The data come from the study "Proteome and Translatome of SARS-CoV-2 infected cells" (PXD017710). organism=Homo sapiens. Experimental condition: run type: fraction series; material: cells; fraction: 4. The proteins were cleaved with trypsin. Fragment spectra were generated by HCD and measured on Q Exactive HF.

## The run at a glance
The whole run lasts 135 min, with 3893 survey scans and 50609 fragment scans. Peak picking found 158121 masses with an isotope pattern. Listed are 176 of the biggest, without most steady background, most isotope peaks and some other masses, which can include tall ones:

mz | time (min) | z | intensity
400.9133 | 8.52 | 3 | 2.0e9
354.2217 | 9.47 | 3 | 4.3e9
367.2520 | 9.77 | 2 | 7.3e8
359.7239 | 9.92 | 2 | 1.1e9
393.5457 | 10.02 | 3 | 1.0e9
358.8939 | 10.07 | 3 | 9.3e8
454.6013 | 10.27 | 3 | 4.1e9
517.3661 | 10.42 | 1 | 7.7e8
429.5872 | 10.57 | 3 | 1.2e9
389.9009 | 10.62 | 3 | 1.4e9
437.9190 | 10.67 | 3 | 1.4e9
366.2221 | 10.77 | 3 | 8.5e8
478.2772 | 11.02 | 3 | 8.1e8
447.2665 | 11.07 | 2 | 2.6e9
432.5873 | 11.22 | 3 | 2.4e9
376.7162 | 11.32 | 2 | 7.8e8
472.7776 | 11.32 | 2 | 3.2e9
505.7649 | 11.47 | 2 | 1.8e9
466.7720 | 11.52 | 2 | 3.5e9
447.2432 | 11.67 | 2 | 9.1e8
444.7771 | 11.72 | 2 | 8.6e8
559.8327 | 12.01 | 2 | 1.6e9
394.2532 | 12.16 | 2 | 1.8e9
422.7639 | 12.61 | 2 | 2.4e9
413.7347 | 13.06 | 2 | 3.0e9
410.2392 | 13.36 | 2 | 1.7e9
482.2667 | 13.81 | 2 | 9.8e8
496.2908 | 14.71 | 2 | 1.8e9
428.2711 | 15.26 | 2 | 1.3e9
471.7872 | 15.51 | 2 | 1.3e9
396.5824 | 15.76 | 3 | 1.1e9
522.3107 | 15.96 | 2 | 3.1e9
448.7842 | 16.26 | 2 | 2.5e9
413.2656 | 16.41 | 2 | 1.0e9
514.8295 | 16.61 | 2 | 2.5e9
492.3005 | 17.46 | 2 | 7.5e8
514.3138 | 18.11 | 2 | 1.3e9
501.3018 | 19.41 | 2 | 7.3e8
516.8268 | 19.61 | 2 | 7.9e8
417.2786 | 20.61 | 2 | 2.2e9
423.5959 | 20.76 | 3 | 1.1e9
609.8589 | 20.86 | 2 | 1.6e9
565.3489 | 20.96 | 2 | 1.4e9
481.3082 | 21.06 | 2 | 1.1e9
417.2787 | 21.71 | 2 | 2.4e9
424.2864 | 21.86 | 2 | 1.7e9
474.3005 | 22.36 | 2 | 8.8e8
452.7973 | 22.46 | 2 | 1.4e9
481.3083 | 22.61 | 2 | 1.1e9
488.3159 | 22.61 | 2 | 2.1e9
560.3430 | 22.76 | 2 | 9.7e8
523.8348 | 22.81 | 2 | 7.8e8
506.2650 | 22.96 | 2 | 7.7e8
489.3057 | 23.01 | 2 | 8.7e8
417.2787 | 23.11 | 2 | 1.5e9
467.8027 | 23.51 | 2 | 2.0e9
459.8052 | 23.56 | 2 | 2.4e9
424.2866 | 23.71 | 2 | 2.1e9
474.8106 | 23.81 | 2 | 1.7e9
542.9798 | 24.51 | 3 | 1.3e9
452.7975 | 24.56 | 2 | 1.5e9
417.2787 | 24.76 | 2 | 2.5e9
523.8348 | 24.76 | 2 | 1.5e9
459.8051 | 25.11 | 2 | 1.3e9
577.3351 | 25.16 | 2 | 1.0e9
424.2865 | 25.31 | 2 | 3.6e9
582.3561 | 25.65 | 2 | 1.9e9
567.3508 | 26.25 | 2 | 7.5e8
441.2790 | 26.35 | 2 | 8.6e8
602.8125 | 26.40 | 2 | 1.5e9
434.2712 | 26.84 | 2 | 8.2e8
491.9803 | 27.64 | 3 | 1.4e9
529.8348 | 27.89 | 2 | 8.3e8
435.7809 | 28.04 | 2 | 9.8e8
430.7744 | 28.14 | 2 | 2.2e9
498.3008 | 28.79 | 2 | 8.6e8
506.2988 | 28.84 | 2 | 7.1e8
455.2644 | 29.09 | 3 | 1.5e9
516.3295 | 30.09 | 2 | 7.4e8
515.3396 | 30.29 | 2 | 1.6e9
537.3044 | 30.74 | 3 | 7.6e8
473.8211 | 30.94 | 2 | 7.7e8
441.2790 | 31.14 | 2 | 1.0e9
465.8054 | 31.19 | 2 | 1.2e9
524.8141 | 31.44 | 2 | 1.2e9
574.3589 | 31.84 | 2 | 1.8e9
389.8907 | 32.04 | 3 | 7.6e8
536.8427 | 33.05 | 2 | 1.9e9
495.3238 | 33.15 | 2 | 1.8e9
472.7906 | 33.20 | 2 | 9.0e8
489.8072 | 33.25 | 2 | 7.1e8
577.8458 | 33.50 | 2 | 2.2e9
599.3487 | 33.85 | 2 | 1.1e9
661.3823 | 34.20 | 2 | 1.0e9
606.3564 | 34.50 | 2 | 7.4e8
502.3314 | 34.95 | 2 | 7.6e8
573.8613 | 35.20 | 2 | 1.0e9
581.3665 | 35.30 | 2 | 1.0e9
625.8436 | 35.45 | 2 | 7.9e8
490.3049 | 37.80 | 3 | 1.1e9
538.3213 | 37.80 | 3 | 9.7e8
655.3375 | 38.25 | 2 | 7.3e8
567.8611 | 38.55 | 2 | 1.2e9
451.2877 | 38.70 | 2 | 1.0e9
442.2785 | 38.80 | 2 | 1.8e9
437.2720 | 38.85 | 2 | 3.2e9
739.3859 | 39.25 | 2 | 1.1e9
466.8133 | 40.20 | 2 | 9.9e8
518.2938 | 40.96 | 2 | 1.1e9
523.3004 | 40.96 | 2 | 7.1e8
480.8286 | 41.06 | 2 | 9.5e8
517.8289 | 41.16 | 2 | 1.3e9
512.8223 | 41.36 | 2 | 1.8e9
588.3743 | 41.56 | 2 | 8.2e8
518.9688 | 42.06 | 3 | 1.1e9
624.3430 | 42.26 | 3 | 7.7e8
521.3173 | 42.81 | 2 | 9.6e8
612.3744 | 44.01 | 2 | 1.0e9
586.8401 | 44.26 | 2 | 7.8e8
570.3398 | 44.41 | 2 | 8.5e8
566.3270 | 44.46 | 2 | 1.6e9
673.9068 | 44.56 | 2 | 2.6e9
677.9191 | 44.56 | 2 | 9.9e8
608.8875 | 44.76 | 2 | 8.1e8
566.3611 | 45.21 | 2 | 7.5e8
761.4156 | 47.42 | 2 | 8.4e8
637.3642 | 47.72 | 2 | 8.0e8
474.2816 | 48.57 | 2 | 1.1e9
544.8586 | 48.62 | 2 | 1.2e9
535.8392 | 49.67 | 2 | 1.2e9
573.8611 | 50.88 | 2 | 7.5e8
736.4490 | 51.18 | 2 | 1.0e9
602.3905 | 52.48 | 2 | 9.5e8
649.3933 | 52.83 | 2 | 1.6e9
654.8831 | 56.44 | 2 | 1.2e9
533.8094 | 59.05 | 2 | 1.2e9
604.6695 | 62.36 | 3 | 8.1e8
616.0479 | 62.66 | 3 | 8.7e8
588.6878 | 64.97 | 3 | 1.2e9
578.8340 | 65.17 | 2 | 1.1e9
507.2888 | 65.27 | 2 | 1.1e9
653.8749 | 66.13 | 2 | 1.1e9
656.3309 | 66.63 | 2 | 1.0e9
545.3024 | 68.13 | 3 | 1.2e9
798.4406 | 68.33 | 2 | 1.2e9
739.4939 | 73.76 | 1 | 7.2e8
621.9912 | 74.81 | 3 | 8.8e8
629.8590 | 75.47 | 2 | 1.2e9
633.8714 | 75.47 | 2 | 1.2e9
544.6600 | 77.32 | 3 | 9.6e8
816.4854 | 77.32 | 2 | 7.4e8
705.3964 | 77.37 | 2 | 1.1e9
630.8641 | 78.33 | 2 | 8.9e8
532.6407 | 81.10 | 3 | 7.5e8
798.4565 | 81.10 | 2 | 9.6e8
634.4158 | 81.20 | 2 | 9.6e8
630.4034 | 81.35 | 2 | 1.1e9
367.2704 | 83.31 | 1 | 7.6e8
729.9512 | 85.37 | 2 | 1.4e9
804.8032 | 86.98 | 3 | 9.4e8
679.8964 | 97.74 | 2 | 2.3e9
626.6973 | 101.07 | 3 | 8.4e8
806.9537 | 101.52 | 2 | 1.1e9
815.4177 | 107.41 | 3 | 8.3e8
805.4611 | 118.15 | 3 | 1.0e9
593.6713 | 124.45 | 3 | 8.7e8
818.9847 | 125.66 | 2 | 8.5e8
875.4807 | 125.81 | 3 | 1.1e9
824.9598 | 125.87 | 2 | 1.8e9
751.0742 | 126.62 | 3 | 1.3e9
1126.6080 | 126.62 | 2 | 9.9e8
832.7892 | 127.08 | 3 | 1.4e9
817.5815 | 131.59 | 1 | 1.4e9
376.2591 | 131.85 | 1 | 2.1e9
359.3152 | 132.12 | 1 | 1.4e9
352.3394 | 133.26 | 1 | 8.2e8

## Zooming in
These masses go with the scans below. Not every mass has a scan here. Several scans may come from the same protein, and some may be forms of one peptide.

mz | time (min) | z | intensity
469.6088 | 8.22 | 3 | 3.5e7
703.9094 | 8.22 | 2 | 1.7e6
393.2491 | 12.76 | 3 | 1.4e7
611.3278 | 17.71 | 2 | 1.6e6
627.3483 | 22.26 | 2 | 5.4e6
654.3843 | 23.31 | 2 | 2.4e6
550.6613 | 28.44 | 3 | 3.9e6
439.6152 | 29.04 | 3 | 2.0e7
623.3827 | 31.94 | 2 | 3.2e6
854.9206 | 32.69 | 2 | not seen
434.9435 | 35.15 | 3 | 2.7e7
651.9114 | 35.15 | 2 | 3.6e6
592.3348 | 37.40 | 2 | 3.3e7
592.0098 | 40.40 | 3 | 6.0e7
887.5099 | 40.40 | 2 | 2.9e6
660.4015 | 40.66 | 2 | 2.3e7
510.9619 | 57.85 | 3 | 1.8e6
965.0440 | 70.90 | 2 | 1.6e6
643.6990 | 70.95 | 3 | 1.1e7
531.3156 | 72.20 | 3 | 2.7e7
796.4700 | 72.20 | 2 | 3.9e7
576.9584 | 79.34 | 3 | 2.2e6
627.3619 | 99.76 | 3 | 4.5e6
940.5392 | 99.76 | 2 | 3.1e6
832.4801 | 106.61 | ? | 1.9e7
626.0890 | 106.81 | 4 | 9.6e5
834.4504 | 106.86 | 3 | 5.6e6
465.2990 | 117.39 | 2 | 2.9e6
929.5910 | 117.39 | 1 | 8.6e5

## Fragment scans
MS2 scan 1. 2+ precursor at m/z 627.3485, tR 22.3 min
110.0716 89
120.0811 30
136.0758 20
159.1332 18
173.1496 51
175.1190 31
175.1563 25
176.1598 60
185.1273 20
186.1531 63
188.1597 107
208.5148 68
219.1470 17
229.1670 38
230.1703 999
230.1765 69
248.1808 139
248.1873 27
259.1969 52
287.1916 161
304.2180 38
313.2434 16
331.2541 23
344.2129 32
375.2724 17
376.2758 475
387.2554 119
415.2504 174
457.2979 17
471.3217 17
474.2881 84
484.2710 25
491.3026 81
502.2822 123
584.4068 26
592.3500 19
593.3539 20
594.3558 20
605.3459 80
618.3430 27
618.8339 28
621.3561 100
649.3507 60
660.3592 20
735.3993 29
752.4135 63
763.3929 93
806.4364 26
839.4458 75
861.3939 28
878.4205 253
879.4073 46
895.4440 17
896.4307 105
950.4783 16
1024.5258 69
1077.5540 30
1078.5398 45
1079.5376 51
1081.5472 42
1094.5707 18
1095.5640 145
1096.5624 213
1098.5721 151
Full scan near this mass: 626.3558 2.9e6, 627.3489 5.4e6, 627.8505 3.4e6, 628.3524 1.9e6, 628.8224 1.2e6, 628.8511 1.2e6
Labelled peaks:
| m/z | ion |
|---|---|
| 376.2758 | y1 +K[+229.1629] |
| 491.3026 | y2 +D |
| 605.3459 | y3 +N |
| 752.4135 | y4 +F |
| 839.4458 | y5 +S |
| 287.1916 | b1 +[+229.1629]-G |
| 415.2504 | b2 +Q |
| 502.2822 | b3 +S |
| 649.3507 | b4 +F |
| 763.3929 | b5 +N |
| 878.4205 | b6 +D |
| 950.4783 | y6-NH3 |
| 484.2710 | b3-H2O |
| 861.3939 | b6-NH3 |
| 259.1969 | a1 |
| 387.2554 | a2 |
| 474.2881 | a3 |
| 621.3561 | a4 |
| 735.3993 | a5 |
| 618.3430 | parent-H2O²⁺ |
| 618.8339 | parent-NH3²⁺ |
| 120.0811 | F immonium |
| 230.1703 | tag ion |
First choice: [+229.1629]-GQSFNDK[+229.1629] - secure, 99%

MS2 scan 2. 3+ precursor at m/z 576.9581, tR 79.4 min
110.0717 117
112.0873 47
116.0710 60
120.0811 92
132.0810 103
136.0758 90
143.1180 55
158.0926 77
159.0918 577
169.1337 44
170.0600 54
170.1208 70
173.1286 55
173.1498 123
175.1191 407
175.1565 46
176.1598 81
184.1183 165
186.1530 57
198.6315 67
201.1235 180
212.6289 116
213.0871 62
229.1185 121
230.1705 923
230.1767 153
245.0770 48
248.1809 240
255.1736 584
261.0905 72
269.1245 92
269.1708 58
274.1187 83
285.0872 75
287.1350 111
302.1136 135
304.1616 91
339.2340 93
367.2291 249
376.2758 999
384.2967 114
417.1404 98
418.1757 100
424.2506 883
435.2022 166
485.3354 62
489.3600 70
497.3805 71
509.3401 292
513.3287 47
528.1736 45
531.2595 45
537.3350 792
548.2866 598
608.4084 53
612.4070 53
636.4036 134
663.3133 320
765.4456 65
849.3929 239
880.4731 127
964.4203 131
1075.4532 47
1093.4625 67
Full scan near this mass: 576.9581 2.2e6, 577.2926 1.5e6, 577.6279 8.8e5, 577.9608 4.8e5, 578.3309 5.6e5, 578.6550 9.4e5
Labelled peaks:
| m/z | ion |
|---|---|
| 175.1191 | y1 +R |
| 304.1616 | y2 +E |
| 435.2022 | y3 +M |
| 548.2866 | y4 +L |
| 663.3133 | y5 +D |
| 849.3929 | y6 +W |
| 964.4203 | y7 +D |
| 1093.4625 | y8 +E |
| 367.2291 | b1 +[+229.1629]-H |
| 184.1183 | b1²⁺ |
| 424.2506 | b2 +G |
| 212.6289 | b2²⁺ |
| 537.3350 | b3 +I |
| 269.1708 | b3²⁺ |
| 636.4036 | b4 +V |
| 765.4456 | b5 +E |
| 880.4731 | b6 +D |
| 158.0926 | y1-NH3 |
| 287.1350 | y2-NH3 |
| 418.1757 | y3-NH3 |
| 531.2595 | y4-NH3 |
| 1075.4532 | y8-H2O |
| 339.2340 | a1 |
| 509.3401 | a3 |
| 608.4084 | a4 |
| 201.1235 | internal VE-CO |
| 229.1185 | internal VE |
| 245.0770 | internal ED |
| 261.0905 | internal ME |
| 274.1187 | internal DW-CO |
| 302.1136 | internal DW |
| 417.1404 | internal DWD |
| 110.0717 | H immonium |
| 112.0873 | R-NH3 immonium |
| 159.0918 | W immonium |
| 230.1705 | tag ion |
First choice: [+229.1629]-HGIVEDWDLMER - secure, 99%

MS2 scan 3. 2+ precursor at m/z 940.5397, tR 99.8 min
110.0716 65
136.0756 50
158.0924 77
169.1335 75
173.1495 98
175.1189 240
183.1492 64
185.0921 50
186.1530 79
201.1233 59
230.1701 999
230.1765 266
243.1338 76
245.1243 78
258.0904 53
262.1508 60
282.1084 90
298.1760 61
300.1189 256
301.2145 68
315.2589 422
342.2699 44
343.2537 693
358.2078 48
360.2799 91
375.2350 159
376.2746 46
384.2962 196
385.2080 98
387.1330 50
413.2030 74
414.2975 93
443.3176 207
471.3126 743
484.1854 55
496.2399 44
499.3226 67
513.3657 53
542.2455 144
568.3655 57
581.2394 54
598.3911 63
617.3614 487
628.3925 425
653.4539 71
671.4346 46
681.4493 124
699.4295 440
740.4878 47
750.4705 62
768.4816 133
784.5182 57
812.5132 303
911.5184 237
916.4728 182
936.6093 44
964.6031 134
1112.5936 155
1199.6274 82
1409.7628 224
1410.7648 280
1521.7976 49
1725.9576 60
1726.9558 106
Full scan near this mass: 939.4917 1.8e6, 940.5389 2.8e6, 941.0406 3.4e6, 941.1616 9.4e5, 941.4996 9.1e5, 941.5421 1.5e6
Labelled peaks:
| m/z | ion |
|---|---|
| 175.1189 | y1 +R |
| 262.1508 | y2 +S |
| 375.2350 | y3 +I |
| 617.3614 | y5 +IE |
| 916.4728 | y8 +PSD |
| 1112.5936 | y10 +PV |
| 1199.6274 | y11 +S |
| 1409.7628 | y13 +PL |
| 343.2537 | b1 +[+229.1629]-L |
| 471.3126 | b2 +Q |
| 568.3655 | b3 +P |
| 681.4493 | b4 +L |
| 768.4816 | b5 +S |
| 964.6031 | b7 +PV |
| 158.0924 | y1-NH3 |
| 245.1243 | y2-NH3 |
| 358.2078 | y3-NH3 |
| 750.4705 | b5-H2O |
| 315.2589 | a1 |
| 443.3176 | a2 |
| 653.4539 | a4 |
| 740.4878 | a5 |
| 936.6093 | a7 |
| 185.0921 | internal SP |
| 201.1233 | internal LS |
| 243.1338 | internal IE |
| 282.1084 | internal PSD-H2O |
| 298.1760 | internal PLS |
| 300.1189 | internal PSD |
| 413.2030 | internal PSDI |
| 496.2399 | internal PVPSD |
| 542.2455 | internal PSDIE |
| 230.1701 | tag ion |
| 1410.7648 | y13 M+1 |
First choice: [+229.1629]-LQPLSPVPSDIEISR - secure, 99%

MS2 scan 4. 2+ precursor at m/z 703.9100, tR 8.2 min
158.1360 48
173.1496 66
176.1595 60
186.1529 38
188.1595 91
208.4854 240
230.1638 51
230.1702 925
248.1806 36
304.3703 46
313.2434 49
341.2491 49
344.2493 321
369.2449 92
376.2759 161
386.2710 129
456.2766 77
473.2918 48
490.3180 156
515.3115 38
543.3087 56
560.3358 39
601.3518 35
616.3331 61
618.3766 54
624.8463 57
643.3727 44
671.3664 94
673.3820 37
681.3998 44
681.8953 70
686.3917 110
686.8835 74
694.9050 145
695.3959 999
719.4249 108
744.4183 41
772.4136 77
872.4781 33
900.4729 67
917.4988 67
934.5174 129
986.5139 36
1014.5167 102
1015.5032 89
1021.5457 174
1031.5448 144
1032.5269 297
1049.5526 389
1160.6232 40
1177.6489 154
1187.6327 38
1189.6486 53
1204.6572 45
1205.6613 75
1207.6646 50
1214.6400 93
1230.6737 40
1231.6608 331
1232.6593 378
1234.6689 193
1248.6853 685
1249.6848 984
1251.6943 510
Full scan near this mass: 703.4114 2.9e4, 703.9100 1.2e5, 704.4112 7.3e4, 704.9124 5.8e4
Labelled peaks:
| m/z | ion |
|---|---|
| 376.2759 | y1 +K[+229.1629] |
| 490.3180 | y2 +N |
| 618.3766 | y3 +Q |
| 719.4249 | y4 +T |
| 934.5174 | y6 +SQ |
| 1021.5457 | y7 +S |
| 386.2710 | b1 +[+229.1629]-R |
| 560.3358 | b3 +SS |
| 917.4988 | b6 +QTQ |
| 1031.5448 | b7 +N |
| 473.2918 | y2-NH3 |
| 601.3518 | y3-NH3 |
| 456.2766 | b2-NH3 |
| 543.3087 | b3-NH3 |
| 671.3664 | b4-NH3 |
| 772.4136 | b5-NH3 |
| 900.4729 | b6-NH3 |
| 1014.5167 | b7-NH3 |
| 694.9050 | parent-H2O²⁺ |
| 695.3959 | parent-NH3²⁺ |
| 230.1702 | tag ion |
First choice: [+229.1629]-RSSQTQNK[+229.1629] - secure, 99%

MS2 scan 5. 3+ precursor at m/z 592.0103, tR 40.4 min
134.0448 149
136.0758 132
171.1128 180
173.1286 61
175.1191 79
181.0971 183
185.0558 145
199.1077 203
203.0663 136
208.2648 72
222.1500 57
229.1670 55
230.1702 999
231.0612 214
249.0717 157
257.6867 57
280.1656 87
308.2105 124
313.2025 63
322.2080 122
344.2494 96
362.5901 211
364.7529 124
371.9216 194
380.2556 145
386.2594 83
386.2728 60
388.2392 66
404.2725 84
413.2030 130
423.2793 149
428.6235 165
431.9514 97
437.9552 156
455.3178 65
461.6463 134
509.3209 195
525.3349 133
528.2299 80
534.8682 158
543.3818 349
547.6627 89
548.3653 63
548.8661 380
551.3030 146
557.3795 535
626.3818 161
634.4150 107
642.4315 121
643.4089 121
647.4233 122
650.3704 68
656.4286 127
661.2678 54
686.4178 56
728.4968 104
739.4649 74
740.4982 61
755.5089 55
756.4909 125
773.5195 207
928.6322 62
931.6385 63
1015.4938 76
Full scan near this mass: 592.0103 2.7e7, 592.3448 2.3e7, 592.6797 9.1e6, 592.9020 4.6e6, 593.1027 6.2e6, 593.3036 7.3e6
Labelled peaks:
| m/z | ion |
|---|---|
| 134.0448 | y1 +D |
| 249.0717 | y2 +D |
| 661.2678 | y6 |
| 386.2728 | b1 +[+229.1629]-R |
| 222.1500 | b2²⁺ +G |
| 643.4089 | b4 +VT |
| 322.2080 | b4²⁺ |
| 756.4909 | b5 +I |
| 557.3795 | b6²⁺ +K[+229.1629] |
| 656.4286 | b8²⁺ +PT |
| 231.0612 | y2-H2O |
| 525.3349 | b3-NH3 |
| 626.3818 | b4-NH3 |
| 313.2025 | b4-H2O²⁺ |
| 739.4649 | b5-NH3 |
| 548.8661 | b6-NH3²⁺ |
| 647.4233 | b8-H2O²⁺ |
| 728.4968 | a5 |
| 413.2030 | internal PTVD |
| 528.2299 | internal PTVDD |
| 230.1702 | tag ion |
First choice: [+229.1629]-RGVTIK[+229.1629]PTVDDD - secure, 99%

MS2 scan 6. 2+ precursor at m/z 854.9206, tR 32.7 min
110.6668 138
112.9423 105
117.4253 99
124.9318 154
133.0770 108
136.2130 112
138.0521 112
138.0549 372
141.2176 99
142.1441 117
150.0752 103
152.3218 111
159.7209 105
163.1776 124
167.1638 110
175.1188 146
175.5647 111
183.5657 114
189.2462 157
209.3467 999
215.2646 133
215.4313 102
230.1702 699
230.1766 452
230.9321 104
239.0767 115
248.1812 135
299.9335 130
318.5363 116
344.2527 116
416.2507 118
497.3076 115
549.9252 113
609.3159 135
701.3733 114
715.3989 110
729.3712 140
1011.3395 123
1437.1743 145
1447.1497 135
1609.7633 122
Labelled peaks: nothing assigned
First choice: unassigned

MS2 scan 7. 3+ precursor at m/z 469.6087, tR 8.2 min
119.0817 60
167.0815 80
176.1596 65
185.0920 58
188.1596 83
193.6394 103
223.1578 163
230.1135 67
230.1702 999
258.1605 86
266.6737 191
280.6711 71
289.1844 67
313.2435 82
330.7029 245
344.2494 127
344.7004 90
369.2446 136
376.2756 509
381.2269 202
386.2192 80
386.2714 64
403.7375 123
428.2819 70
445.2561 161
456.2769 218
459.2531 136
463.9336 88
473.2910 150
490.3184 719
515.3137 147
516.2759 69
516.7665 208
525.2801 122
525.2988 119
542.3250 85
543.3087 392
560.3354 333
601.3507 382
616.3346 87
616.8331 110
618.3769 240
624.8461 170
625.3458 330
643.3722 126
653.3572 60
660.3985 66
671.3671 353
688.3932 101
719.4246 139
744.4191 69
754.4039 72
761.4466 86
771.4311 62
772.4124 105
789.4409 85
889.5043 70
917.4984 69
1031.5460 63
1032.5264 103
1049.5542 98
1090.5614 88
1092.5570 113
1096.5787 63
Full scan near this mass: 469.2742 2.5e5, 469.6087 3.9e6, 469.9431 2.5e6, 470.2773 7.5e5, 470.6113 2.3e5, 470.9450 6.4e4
Same neutral mass as scan 4, at another charge and at about the same time. The peaks in common include that scan's b1, b3, b6, b7, y1, y2, y3 and y4.
Labelled peaks:
| m/z | ion |
|---|---|
| 376.2756 | y1 +K[+229.1629] |
| 490.3184 | y2 +N |
| 618.3769 | y3 +Q |
| 719.4246 | y4 +T |
| 386.2714 | b1 +[+229.1629]-R |
| 193.6394 | b1²⁺ |
| 560.3354 | b3 +SS |
| 280.6711 | b3²⁺ |
| 688.3932 | b4 +Q |
| 344.7004 | b4²⁺ |
| 789.4409 | b5 +T |
| 917.4984 | b6 +Q |
| 459.2531 | b6²⁺ |
| 1031.5460 | b7 +N |
| 516.2759 | b7²⁺ |
| 473.2910 | y2-NH3 |
| 601.3507 | y3-NH3 |
| 456.2769 | b2-NH3 |
| 542.3250 | b3-H2O |
| 543.3087 | b3-NH3 |
| 671.3671 | b4-NH3 |
| 771.4311 | b5-H2O |
| 772.4124 | b5-NH3 |
| 386.2192 | b5-H2O²⁺ |
| 660.3985 | a4 |
| 761.4466 | a5 |
| 889.5043 | a6 |
| 463.9336 | parent-NH3³⁺ |
| 230.1135 | internal QT |
| 230.1702 | tag ion |
First choice: [+229.1629]-RSSQTQNK[+229.1629] - secure, 99%

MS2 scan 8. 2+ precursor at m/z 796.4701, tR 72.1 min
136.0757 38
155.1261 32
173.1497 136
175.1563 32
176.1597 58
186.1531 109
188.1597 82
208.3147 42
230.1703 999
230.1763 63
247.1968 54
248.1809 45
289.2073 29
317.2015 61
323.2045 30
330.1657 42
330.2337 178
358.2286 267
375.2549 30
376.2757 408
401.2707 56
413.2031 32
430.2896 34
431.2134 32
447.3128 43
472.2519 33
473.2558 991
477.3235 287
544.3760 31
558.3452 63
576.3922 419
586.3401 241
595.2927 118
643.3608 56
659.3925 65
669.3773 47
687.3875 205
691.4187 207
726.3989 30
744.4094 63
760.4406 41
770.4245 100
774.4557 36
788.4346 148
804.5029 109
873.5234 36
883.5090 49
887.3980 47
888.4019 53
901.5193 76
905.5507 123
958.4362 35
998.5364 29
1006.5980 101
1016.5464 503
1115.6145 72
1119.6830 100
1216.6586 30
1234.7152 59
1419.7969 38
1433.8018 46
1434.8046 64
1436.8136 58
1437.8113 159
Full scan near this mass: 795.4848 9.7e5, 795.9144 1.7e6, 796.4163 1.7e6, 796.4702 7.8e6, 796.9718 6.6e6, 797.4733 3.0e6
Labelled peaks:
| m/z | ion |
|---|---|
| 376.2757 | y1 +K[+229.1629] |
| 477.3235 | y2 +T |
| 576.3922 | y3 +V |
| 691.4187 | y4 +D |
| 804.5029 | y5 +L |
| 905.5507 | y6 +T |
| 1006.5980 | y7 +T |
| 1119.6830 | y8 +L |
| 1234.7152 | y9 +D |
| 358.2286 | b1 +[+229.1629]-Q |
| 473.2558 | b2 +D |
| 586.3401 | b3 +L |
| 687.3875 | b4 +T |
| 788.4346 | b5 +T |
| 901.5193 | b6 +L |
| 1016.5464 | b7 +D |
| 1115.6145 | b8 +V |
| 1216.6586 | b9 +T |
| 669.3773 | b4-H2O |
| 770.4245 | b5-H2O |
| 883.5090 | b6-H2O |
| 998.5364 | b7-H2O |
| 330.2337 | a1 |
| 558.3452 | a3 |
| 659.3925 | a4 |
| 760.4406 | a5 |
| 873.5234 | a6 |
| 330.1657 | internal DLT |
| 431.2134 | internal DLTT |
| 230.1703 | tag ion |
First choice: [+229.1629]-QDLTTLDVTK[+229.1629] - secure, 99%

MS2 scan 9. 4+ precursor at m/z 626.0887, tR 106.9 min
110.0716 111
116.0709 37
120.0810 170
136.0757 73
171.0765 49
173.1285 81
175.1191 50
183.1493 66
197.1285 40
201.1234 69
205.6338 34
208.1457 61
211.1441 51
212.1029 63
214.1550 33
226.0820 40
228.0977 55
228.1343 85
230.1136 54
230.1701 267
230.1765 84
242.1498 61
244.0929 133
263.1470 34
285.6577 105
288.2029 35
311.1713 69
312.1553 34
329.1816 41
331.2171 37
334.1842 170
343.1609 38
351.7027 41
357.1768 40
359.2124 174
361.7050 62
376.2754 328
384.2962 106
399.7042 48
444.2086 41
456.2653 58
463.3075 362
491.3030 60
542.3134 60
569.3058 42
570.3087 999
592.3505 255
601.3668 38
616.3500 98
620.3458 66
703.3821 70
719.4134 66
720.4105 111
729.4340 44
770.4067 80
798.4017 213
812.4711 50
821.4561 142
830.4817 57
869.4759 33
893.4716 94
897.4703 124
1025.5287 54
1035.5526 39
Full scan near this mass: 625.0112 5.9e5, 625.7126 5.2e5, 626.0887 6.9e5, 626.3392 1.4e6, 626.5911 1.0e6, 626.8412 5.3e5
Labelled peaks:
| m/z | ion |
|---|---|
| 376.2754 | y1 +K[+229.1629] |
| 463.3075 | y2 +S |
| 592.3505 | y3 +E |
| 720.4105 | y4 +Q |
| 821.4561 | y5 +T |
| 1035.5526 | y7 +DV |
| 359.2124 | b1 +[+229.1629]-E |
| 456.2653 | b2 +P |
| 570.3087 | b3 +N |
| 798.4017 | b5 +PM |
| 897.4703 | b6 +V |
| 1025.5287 | b7 +Q |
| 703.3821 | y4-NH3 |
| 351.7027 | y4-H2O²⁺ |
| 331.2171 | a1 |
| 542.3134 | a3 |
| 770.4067 | a5 |
| 869.4759 | a6 |
| 173.1285 | internal LS-CO |
| 201.1234 | internal LS |
| 212.1029 | internal PN |
| 214.1550 | internal QL-CO |
| 228.1343 | internal VQ |
| 230.1136 | internal TQ |
| 242.1498 | internal QL |
| 244.0929 | internal QD |
| 311.1713 | internal QLS-H2O |
| 329.1816 | internal QLS |
| 343.1609 | internal QDV |
| 357.1768 | internal IQD |
| 444.2086 | internal SIQD |
| 230.1701 | tag ion |
First choice: [+229.1629]-EPNPMVQLSIQDVTQESK[+229.1629] - secure, 99%

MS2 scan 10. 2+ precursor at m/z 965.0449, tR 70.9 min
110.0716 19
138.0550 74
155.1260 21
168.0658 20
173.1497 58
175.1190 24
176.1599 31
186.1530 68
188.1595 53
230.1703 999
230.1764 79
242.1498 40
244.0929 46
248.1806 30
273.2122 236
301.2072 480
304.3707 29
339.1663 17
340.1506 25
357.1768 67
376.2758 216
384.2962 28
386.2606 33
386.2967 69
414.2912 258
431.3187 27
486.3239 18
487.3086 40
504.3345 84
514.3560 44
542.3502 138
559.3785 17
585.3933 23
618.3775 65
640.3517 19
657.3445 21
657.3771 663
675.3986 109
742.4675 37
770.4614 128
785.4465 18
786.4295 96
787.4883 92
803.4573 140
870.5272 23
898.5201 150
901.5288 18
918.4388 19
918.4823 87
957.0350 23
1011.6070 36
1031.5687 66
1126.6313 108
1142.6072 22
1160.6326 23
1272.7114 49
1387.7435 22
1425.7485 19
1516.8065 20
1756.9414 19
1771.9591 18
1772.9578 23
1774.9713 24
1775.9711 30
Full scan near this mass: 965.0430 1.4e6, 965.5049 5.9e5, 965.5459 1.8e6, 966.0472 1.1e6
Labelled peaks:
| m/z | ion |
|---|---|
| 376.2758 | y1 +K[+229.1629] |
| 504.3345 | y2 +Q |
| 618.3775 | y3 +N |
| 675.3986 | y4 +G |
| 803.4573 | y5 +Q |
| 918.4823 | y6 +D |
| 1031.5687 | y7 +L |
| 1272.7114 | y9 +LQ |
| 1387.7435 | y10 +D |
| 301.2072 | b1 +[+229.1629]-A |
| 414.2912 | b2 +L |
| 542.3502 | b3 +Q |
| 657.3771 | b4 +D |
| 770.4614 | b5 +L |
| 898.5201 | b6 +Q |
| 1011.6070 | b7 +L |
| 1126.6313 | b8 +D |
| 1425.7485 | b11 +QGN |
| 486.3239 | y2-H2O |
| 487.3086 | y2-NH3 |
| 786.4295 | y5-NH3 |
| 1142.6072 | y8-NH3 |
| 640.3517 | b4-NH3 |
| 273.2122 | a1 |
| 386.2967 | a2 |
| 514.3560 | a3 |
| 742.4675 | a5 |
| 870.5272 | a6 |
| 242.1498 | internal LQ |
| 244.0929 | internal QD |
| 357.1768 | internal LQD |
| 230.1703 | tag ion |
First choice: [+229.1629]-ALQDLQLDQGNQK[+229.1629] - secure, 99%

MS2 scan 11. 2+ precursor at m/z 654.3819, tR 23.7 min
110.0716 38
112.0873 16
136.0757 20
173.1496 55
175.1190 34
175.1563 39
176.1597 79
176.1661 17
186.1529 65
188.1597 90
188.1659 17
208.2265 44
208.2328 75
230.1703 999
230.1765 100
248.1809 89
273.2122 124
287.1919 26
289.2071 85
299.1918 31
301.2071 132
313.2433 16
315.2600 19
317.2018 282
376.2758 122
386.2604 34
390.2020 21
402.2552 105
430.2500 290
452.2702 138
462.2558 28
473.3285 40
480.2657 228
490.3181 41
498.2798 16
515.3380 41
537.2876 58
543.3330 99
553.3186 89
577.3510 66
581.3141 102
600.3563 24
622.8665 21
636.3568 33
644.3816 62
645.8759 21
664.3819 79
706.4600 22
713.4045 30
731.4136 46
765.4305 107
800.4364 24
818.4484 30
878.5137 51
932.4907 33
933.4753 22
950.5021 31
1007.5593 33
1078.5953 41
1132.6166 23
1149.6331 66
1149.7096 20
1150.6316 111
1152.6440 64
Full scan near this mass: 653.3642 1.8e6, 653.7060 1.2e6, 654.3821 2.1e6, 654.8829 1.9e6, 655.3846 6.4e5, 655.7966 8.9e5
Labelled peaks:
| m/z | ion |
|---|---|
| 376.2758 | y1 +K[+229.1629] |
| 490.3181 | y2 +N |
| 577.3510 | y3 +S |
| 664.3819 | y4 +S |
| 765.4305 | y5 +T |
| 878.5137 | y6 +I |
| 1007.5593 | y7 +E |
| 301.2071 | b1 +[+229.1629]-A |
| 430.2500 | b2 +E |
| 543.3330 | b3 +I |
| 644.3816 | b4 +T |
| 731.4136 | b5 +S |
| 818.4484 | b6 +S |
| 932.4907 | b7 +N |
| 713.4045 | b5-H2O |
| 800.4364 | b6-H2O |
| 273.2122 | a1 |
| 402.2552 | a2 |
| 515.3380 | a3 |
| 230.1703 | tag ion |
First choice: [+229.1629]-AEITSSNK[+229.1629] - secure, 99%

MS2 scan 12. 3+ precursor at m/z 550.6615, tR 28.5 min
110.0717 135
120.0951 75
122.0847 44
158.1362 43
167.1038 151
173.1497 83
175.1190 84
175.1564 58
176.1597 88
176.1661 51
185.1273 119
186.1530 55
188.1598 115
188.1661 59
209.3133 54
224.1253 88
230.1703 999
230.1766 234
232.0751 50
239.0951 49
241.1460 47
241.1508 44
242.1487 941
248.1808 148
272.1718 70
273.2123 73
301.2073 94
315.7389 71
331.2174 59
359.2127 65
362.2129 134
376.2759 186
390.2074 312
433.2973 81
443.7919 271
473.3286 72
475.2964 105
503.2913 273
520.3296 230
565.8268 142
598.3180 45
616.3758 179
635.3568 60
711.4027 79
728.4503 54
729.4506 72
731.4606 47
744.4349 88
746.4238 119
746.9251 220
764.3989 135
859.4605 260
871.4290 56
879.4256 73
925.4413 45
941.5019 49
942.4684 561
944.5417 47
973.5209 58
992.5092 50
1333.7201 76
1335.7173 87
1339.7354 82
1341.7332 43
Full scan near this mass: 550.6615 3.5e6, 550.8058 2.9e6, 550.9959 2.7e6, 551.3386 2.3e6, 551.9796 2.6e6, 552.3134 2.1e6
Labelled peaks:
| m/z | ion |
|---|---|
| 376.2759 | y1 +K[+229.1629] |
| 433.2973 | y2 +G |
| 520.3296 | y3 +S |
| 635.3568 | y4 +D |
| 764.3989 | y5 +E |
| 879.4256 | y6 +D |
| 992.5092 | y7 +L |
| 301.2073 | b1 +[+229.1629]-A |
| 443.7919 | b4²⁺ +K[+229.1629]LD |
| 565.8268 | b6²⁺ +ED |
| 273.2123 | a1 |
| 230.1703 | tag ion |
First choice: [+229.1629]-AK[+229.1629]LDEDSGK[+229.1629] - secure, 99%

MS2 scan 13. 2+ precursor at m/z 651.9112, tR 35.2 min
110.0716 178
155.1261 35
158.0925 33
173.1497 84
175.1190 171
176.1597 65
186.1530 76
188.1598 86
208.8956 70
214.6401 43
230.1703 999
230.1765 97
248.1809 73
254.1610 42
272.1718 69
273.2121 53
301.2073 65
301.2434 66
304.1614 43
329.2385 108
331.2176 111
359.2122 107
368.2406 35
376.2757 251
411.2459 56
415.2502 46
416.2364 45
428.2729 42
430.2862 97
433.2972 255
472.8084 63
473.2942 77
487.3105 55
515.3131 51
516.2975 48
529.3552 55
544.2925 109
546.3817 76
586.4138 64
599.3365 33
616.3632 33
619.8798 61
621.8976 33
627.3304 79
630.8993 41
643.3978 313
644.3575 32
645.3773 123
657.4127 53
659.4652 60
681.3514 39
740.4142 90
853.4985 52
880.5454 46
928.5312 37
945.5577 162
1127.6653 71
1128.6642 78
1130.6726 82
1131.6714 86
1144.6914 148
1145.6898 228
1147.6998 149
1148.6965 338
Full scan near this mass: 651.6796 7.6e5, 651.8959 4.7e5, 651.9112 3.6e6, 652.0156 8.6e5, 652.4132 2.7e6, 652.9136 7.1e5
Labelled peaks:
| m/z | ion |
|---|---|
| 376.2757 | y1 +K[+229.1629] |
| 433.2972 | y2 +G |
| 546.3817 | y3 +L |
| 659.4652 | y4 +L |
| 472.8084 | y6²⁺ +RE |
| 359.2122 | b1 +[+229.1629]-E |
| 515.3131 | b2 +R |
| 644.3575 | b3 +E |
| 529.3552 | y3-NH3 |
| 627.3304 | b3-NH3 |
| 740.4142 | b4-NH3 |
| 853.4985 | b5-NH3 |
| 331.2176 | a1 |
| 616.3632 | a3 |
| 643.3978 | parent-NH3²⁺ |
| 230.1703 | tag ion |
First choice: [+229.1629]-ERELLGK[+229.1629] - secure, 99%

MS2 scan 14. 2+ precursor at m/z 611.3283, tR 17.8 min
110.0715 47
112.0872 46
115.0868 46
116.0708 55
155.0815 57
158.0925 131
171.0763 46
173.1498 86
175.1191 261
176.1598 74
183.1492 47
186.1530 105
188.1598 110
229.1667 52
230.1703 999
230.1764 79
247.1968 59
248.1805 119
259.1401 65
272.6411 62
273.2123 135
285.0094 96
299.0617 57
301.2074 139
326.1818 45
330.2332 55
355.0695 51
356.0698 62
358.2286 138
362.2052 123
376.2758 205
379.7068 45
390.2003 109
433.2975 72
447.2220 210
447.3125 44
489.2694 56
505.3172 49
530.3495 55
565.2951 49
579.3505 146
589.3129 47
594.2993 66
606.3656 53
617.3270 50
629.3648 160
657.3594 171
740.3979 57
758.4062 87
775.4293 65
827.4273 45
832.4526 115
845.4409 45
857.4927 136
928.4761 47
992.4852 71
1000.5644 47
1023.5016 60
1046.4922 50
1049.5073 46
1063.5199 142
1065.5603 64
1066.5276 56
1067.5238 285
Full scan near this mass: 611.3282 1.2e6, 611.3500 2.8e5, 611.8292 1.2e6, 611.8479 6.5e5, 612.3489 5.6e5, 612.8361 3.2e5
Labelled peaks:
| m/z | ion |
|---|---|
| 175.1191 | y1 +R |
| 565.2951 | y5 |
| 775.4293 | y7 +PI |
| 832.4526 | y8 +G |
| 390.2003 | b1 +[+229.1629]-C[+57.0215] |
| 447.2220 | b2 +G |
| 657.3594 | b4 +PI |
| 758.4062 | b5 +T |
| 845.4409 | b6 +S |
| 158.0925 | y1-NH3 |
| 259.1401 | y2-NH3 |
| 379.7068 | y7-NH3²⁺ |
| 740.3979 | b5-H2O |
| 827.4273 | b6-H2O |
| 928.4761 | b7-H2O |
| 362.2052 | a1 |
| 629.3648 | a4 |
| 112.0872 | R-NH3 immonium |
| 230.1703 | tag ion |
First choice: [+229.1629]-C[+57.0215]GPITSTTR - secure, 99%

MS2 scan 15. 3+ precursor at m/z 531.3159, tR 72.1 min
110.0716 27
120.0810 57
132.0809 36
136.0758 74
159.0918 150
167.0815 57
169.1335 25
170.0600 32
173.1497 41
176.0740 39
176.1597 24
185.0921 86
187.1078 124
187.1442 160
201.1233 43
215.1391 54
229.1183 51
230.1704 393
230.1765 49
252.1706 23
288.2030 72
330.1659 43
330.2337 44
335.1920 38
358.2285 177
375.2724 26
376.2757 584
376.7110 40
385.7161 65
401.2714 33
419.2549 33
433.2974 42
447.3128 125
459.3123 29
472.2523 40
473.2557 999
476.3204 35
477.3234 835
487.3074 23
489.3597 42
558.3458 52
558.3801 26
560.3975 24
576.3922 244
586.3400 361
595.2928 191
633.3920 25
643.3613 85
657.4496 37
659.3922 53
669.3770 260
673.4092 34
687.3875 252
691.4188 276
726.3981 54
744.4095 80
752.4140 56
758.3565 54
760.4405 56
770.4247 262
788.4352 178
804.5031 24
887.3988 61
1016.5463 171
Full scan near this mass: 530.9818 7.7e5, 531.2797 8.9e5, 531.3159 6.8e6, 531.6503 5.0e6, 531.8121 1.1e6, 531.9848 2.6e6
Same neutral mass as scan 8, in a different charge state and at about the same time. Shared peaks include that scan's b4, b5, b7, y1, y2, y3, y4 and y5.
Labelled peaks:
| m/z | ion |
|---|---|
| 376.2757 | y1 +K[+229.1629] |
| 477.3234 | y2 +T |
| 576.3922 | y3 +V |
| 691.4188 | y4 +D |
| 804.5031 | y5 +L |
| 358.2285 | b1 +[+229.1629]-Q |
| 473.2557 | b2 +D |
| 586.3400 | b3 +L |
| 687.3875 | b4 +T |
| 788.4352 | b5 +T |
| 1016.5463 | b7 +LD |
| 459.3123 | y2-H2O |
| 558.3801 | y3-H2O |
| 673.4092 | y4-H2O |
| 669.3770 | b4-H2O |
| 770.4247 | b5-H2O |
| 330.2337 | a1 |
| 558.3458 | a3 |
| 659.3922 | a4 |
| 760.4405 | a5 |
| 187.1442 | internal LT-CO |
| 201.1233 | internal VT |
| 215.1391 | internal LT |
| 229.1183 | internal DL |
| 330.1659 | internal DLT |
| 230.1704 | tag ion |
First choice: [+229.1629]-QDLTTLDVTK[+229.1629] - secure, 99%

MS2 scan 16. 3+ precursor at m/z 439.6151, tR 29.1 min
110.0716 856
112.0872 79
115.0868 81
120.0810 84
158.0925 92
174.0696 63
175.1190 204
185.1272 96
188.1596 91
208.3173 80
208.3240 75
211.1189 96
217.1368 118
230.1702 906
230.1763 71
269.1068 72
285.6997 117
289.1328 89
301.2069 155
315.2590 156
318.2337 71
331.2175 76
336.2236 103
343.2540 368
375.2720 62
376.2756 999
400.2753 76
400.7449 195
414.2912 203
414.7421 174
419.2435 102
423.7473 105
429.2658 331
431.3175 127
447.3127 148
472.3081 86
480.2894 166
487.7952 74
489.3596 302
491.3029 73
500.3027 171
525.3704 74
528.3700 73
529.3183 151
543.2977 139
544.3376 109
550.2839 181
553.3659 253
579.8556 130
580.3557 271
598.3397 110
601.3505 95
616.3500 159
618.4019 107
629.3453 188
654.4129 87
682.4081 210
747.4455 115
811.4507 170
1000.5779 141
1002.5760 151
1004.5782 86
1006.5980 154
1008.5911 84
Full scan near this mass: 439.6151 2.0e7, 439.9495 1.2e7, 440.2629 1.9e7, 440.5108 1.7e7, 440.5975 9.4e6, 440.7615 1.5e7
Labelled peaks:
| m/z | ion |
|---|---|
| 376.2756 | y1 +K[+229.1629] |
| 489.3596 | y2 +I |
| 618.4019 | y3 +E |
| 747.4455 | y4 +E |
| 487.7952 | y6²⁺ +AR |
| 343.2540 | b1 +[+229.1629]-I |
| 414.2912 | b2 +A |
| 285.6997 | b3²⁺ +R |
| 414.7421 | b5²⁺ +EE |
| 553.3659 | b3-NH3 |
| 682.4081 | b4-NH3 |
| 811.4507 | b5-NH3 |
| 315.2590 | a1 |
| 112.0872 | R-NH3 immonium |
| 230.1702 | tag ion |
First choice: [+229.1629]-IAREEIK[+229.1629] - favoured, 70%; alternatively [+229.1629]-LAREEIK[+229.1629] - outside chance, 25%
Leucine and isoleucine cannot be told apart here.

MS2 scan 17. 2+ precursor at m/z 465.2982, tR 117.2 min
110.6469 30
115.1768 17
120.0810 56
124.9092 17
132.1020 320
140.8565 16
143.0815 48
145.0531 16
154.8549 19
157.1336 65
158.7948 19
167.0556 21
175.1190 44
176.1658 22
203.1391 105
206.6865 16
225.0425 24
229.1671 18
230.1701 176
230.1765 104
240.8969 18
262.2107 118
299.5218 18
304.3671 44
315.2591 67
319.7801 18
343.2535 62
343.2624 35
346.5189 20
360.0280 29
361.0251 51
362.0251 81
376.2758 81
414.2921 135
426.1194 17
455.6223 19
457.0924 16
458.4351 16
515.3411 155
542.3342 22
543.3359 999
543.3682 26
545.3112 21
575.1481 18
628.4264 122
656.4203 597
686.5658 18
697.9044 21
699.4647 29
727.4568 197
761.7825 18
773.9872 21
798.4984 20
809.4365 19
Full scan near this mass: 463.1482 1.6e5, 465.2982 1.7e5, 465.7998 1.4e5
Labelled peaks:
| m/z | ion |
|---|---|
| 132.1020 | y1 +L |
| 203.1391 | y2 +A |
| 343.2535 | b1 +[+229.1629]-L |
| 414.2921 | b2 +A |
| 543.3359 | b3 +E |
| 656.4203 | b4 +L |
| 727.4568 | b5 +A |
| 798.4984 | b6 +A |
| 315.2591 | a1 |
| 515.3411 | a3 |
| 628.4264 | a4 |
| 699.4647 | a5 |
| 143.0815 | internal AA |
| 230.1701 | tag ion |
First choice: [+229.1629]-LAELAAL - probable, 95%

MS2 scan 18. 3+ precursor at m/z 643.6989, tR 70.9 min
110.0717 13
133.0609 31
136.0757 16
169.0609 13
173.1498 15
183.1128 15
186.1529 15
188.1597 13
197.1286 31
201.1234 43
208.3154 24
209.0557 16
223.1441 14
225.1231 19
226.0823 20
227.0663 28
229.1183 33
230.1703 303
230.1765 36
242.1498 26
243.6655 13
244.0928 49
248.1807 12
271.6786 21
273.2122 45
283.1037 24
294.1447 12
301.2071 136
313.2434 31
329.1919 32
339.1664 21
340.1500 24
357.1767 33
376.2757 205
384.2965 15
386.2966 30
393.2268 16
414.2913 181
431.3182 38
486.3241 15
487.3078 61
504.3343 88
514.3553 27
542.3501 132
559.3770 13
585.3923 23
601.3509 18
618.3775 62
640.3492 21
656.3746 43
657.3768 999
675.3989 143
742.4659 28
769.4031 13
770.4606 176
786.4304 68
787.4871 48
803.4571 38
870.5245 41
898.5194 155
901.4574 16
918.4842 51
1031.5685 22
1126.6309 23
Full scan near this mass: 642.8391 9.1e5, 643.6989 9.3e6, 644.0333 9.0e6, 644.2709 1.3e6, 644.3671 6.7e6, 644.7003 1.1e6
Same neutral mass as scan 10, in a different charge state and at about the same time. Shared peaks include scan 10's b8, y1, y2, y3, y4, y5, y6 and y7.
Labelled peaks:
| m/z | ion |
|---|---|
| 376.2757 | y1 +K[+229.1629] |
| 504.3343 | y2 +Q |
| 618.3775 | y3 +N |
| 675.3989 | y4 +G |
| 803.4571 | y5 +Q |
| 918.4842 | y6 +D |
| 1031.5685 | y7 +L |
| 301.2071 | b1 +[+229.1629]-A |
| 414.2913 | b2 +L |
| 542.3501 | b3 +Q |
| 657.3768 | b4 +D |
| 770.4606 | b5 +L |
| 898.5194 | b6 +Q |
| 1126.6309 | b8 +LD |
| 486.3241 | y2-H2O |
| 487.3078 | y2-NH3 |
| 601.3509 | y3-NH3 |
| 786.4304 | y5-NH3 |
| 901.4574 | y6-NH3 |
| 640.3492 | b4-NH3 |
| 273.2122 | a1 |
| 386.2966 | a2 |
| 514.3553 | a3 |
| 742.4659 | a5 |
| 870.5245 | a6 |
| 201.1234 | internal DL-CO |
| 229.1183 | internal DL |
| 242.1498 | internal LQ |
| 244.0928 | internal QD |
| 357.1767 | internal LQD |
| 230.1703 | tag ion |
First choice: [+229.1629]-ALQDLQLDQGNQK[+229.1629] - secure, 99%

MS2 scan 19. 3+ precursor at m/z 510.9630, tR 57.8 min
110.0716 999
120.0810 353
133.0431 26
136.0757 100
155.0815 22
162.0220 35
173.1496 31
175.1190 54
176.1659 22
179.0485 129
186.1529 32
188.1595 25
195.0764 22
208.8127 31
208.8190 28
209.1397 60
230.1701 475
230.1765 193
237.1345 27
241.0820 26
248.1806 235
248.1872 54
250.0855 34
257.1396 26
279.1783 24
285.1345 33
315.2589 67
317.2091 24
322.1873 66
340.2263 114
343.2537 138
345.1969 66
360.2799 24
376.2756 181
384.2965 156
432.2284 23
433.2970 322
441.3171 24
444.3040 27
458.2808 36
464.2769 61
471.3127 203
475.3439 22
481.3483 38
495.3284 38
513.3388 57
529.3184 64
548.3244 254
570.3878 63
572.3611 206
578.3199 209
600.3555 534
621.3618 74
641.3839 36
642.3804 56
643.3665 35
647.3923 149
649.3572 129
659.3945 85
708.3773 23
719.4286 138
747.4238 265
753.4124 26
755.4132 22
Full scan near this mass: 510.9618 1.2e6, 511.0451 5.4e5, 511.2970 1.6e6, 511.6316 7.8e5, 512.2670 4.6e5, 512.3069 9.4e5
Labelled peaks:
| m/z | ion |
|---|---|
| 376.2756 | y1 +K[+229.1629] |
| 433.2970 | y2 +G |
| 548.3244 | y3 +D |
| 647.3923 | y4 +V |
| 343.2537 | b1 +[+229.1629]-I |
| 471.3127 | b2 +Q |
| 600.3555 | b3 +E |
| 747.4238 | b4 +F |
| 315.2589 | a1 |
| 572.3611 | a3 |
| 719.4286 | a4 |
| 209.1397 | internal HV-CO |
| 237.1345 | internal HV |
| 257.1396 | internal FH-CO |
| 285.1345 | internal FH |
| 110.0716 | H immonium |
| 120.0810 | F immonium |
| 230.1701 | tag ion |
First choice: [+229.1629]-IQEFHVDGK[+229.1629] - secure, 99%

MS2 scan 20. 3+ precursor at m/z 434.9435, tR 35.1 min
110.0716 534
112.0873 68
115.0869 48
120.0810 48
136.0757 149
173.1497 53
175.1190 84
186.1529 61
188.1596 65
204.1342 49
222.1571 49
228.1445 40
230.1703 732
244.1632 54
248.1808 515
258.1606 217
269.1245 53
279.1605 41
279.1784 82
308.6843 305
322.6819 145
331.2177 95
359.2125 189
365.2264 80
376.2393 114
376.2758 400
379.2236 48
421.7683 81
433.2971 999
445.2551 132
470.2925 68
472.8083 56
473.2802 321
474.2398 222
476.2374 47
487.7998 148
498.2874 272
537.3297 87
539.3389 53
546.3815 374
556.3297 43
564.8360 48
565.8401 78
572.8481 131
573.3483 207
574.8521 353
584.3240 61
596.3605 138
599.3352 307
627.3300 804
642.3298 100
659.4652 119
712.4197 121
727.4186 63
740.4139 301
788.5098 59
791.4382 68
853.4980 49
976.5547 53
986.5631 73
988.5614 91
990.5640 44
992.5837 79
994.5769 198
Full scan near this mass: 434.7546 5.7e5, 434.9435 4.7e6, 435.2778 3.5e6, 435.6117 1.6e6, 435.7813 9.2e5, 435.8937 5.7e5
The same neutral mass as scan 13, in a different charge state and at about the same time. Shared peaks include scan 13's b1, y1, y2, y3, y4 and y6²⁺.
Labelled peaks:
| m/z | ion |
|---|---|
| 376.2758 | y1 +K[+229.1629] |
| 433.2971 | y2 +G |
| 546.3815 | y3 +L |
| 659.4652 | y4 +L |
| 788.5098 | y5 +E |
| 472.8083 | y6²⁺ +R |
| 359.2125 | b1 +[+229.1629]-E |
| 258.1606 | b2²⁺ +R |
| 322.6819 | b3²⁺ +E |
| 379.2236 | b4²⁺ +L |
| 498.2874 | b2-NH3 |
| 627.3300 | b3-NH3 |
| 740.4139 | b4-NH3 |
| 853.4980 | b5-NH3 |
| 331.2177 | a1 |
| 112.0873 | R-NH3 immonium |
| 230.1703 | tag ion |
First choice: [+229.1629]-ERELLGK[+229.1629] - secure, 99%

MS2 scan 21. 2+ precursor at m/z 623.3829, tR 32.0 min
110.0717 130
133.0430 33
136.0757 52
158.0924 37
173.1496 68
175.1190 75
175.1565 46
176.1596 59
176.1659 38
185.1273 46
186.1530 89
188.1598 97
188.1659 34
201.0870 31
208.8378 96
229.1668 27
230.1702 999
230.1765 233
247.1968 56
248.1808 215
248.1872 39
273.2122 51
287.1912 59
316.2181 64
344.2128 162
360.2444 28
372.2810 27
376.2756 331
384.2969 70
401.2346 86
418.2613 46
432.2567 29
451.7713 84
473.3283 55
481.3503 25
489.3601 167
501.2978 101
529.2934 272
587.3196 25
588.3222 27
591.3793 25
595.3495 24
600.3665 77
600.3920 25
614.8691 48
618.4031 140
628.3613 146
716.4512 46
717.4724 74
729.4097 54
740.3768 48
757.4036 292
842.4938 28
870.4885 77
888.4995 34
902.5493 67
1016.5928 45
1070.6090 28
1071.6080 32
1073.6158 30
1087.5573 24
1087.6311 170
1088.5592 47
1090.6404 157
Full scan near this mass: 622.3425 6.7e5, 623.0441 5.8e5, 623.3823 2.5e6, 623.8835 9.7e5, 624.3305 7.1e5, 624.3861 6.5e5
Labelled peaks:
| m/z | ion |
|---|---|
| 376.2756 | y1 +K[+229.1629] |
| 489.3601 | y2 +I |
| 618.4031 | y3 +E |
| 717.4724 | y4 +V |
| 902.5493 | y6 +GQ |
| 344.2128 | b1 +[+229.1629]-N |
| 401.2346 | b2 +G |
| 529.2934 | b3 +Q |
| 628.3613 | b4 +V |
| 757.4036 | b5 +E |
| 870.4885 | b6 +I |
| 600.3920 | y3-H2O |
| 740.3768 | b5-NH3 |
| 316.2181 | a1 |
| 501.2978 | a3 |
| 600.3665 | a4 |
| 729.4097 | a5 |
| 842.4938 | a6 |
| 614.8691 | parent-NH3²⁺ |
| 230.1702 | tag ion |
First choice: [+229.1629]-NGQVEIK[+229.1629] - secure, 99%

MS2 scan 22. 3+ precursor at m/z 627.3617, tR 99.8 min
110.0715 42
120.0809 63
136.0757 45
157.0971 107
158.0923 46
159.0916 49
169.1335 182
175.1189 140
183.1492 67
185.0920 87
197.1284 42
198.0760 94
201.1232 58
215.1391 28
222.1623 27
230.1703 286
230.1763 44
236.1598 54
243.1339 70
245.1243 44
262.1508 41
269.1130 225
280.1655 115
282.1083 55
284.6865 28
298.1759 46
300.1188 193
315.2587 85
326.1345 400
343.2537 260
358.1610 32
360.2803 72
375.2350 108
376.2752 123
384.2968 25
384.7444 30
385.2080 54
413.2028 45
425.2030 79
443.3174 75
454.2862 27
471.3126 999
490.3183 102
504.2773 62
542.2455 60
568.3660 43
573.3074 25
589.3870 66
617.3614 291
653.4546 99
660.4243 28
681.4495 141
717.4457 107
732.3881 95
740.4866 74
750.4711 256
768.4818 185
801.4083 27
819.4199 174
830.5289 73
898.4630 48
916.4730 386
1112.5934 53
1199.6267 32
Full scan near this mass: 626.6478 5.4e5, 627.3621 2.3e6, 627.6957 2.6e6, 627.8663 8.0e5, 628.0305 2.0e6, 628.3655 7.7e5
The same neutral mass as scan 3, at another charge and at about the same time. The peaks in common include scan 3's b5, y1, y2, y3, y5, y8, y10 and y11.
Labelled peaks:
| m/z | ion |
|---|---|
| 175.1189 | y1 +R |
| 262.1508 | y2 +S |
| 375.2350 | y3 +I |
| 504.2773 | y4 +E |
| 617.3614 | y5 +I |
| 732.3881 | y6 +D |
| 819.4199 | y7 +S |
| 916.4730 | y8 +P |
| 1112.5934 | y10 +PV |
| 1199.6267 | y11 +S |
| 343.2537 | b1 +[+229.1629]-L |
| 471.3126 | b2 +Q |
| 568.3660 | b3 +P |
| 681.4495 | b4 +L |
| 768.4818 | b5 +S |
| 158.0923 | y1-NH3 |
| 245.1243 | y2-NH3 |
| 801.4083 | y7-H2O |
| 898.4630 | y8-H2O |
| 454.2862 | b2-NH3 |
| 750.4711 | b5-H2O |
| 315.2587 | a1 |
| 443.3174 | a2 |
| 653.4546 | a4 |
| 740.4866 | a5 |
| 157.0971 | internal SP-CO |
| 169.1335 | internal PV-CO |
| 185.0920 | internal SP |
| 197.1284 | internal PV |
| 201.1232 | internal LS |
| 215.1391 | internal IE-CO |
| 243.1339 | internal IE |
| 280.1655 | internal PLS-H2O |
| 282.1083 | internal PSD-H2O |
| 298.1759 | internal PLS |
| 300.1188 | internal PSD |
| 358.1610 | internal DIE |
| 413.2028 | internal PSDI |
| 542.2455 | internal PSDIE |
| 230.1703 | tag ion |
First choice: [+229.1629]-LQPLSPVPSDIEISR - secure, 99%

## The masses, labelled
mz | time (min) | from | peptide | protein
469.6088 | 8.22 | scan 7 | [+229.1629]-RSSQTQNK[+229.1629] | SET (or a close relative)
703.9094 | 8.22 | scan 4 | [+229.1629]-RSSQTQNK[+229.1629] | SET (or a close relative)
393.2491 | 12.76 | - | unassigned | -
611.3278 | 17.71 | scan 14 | [+229.1629]-C[+57.0215]GPITSTTR | ANKLE2
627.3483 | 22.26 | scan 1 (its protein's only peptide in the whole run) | [+229.1629]-GQSFNDK[+229.1629] | DLG1 (rests on one peptide)
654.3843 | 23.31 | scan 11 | [+229.1629]-AEITSSNK[+229.1629] | LZTFL1
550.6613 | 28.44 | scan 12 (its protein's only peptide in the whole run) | [+229.1629]-AK[+229.1629]LDEDSGK[+229.1629] | OSBPL2 (rests on one peptide)
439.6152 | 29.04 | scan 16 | [+229.1629]-IAREEIK[+229.1629] (I or L uncertain) | COX20 (or a close relative)
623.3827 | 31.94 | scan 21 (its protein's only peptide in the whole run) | [+229.1629]-NGQVEIK[+229.1629] | C4BPA (rests on one peptide)
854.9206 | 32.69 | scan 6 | unassigned | -
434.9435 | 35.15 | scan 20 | [+229.1629]-ERELLGK[+229.1629] | ESYT1
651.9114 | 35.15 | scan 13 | [+229.1629]-ERELLGK[+229.1629] | ESYT1
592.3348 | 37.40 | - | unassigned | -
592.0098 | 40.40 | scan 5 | [+229.1629]-RGVTIK[+229.1629]PTVDDD | EIF2S3 (or a close relative)
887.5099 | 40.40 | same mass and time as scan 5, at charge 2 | [+229.1629]-RGVTIK[+229.1629]PTVDDD | EIF2S3 (or a close relative)
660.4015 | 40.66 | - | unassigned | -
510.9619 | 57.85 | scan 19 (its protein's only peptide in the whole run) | [+229.1629]-IQEFHVDGK[+229.1629] | SETX (rests on one peptide)
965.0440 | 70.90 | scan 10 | [+229.1629]-ALQDLQLDQGNQK[+229.1629] | LZTFL1
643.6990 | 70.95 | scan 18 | [+229.1629]-ALQDLQLDQGNQK[+229.1629] | LZTFL1
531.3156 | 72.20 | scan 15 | [+229.1629]-QDLTTLDVTK[+229.1629] | EIF2S3 (or a close relative)
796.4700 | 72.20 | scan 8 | [+229.1629]-QDLTTLDVTK[+229.1629] | EIF2S3 (or a close relative)
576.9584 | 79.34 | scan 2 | [+229.1629]-HGIVEDWDLMER | ACTR3
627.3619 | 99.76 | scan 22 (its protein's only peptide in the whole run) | [+229.1629]-LQPLSPVPSDIEISR | MTHFD1L (rests on one peptide)
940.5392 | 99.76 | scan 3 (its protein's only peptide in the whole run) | [+229.1629]-LQPLSPVPSDIEISR | MTHFD1L (rests on one peptide)
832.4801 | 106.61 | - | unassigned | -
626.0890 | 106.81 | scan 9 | [+229.1629]-EPNPMVQLSIQDVTQESK[+229.1629] | ESYT1
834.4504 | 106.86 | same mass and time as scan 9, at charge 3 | [+229.1629]-EPNPMVQLSIQDVTQESK[+229.1629] | ESYT1
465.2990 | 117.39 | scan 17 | [+229.1629]-LAELAAL | ANKLE2 (or a close relative)
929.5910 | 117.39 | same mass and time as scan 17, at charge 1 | [+229.1629]-LAELAAL | ANKLE2 (or a close relative)

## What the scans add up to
- Scans 5, 8 and 15: 2 peptides of Eukaryotic translation initiation factor 2 subunit 3 (EIF2S3, P41091). These scans cover residues 18-27 and 461-472 of its 472 residues. Each could also come from a close relative.
- Scans 9, 13 and 20: 2 peptides of Extended synaptotagmin-1 (ESYT1, Q9BSJ8). These scans cover residues 498-515 and 1069-1075 of its 1104 residues.
- Scans 10, 11 and 18: 2 peptides of Leucine zipper transcription factor-like protein 1 (LZTFL1, Q9NQ48). These scans cover residues 120-127 and 188-200 of its 299 residues.
- Scans 14 and 17: 2 peptides of Ankyrin repeat and LEM domain-containing protein 2 (ANKLE2, Q86XL3). These scans cover residues 91-99 and 932-938 of its 938 residues. 1 of the peptides could also come from a close relative.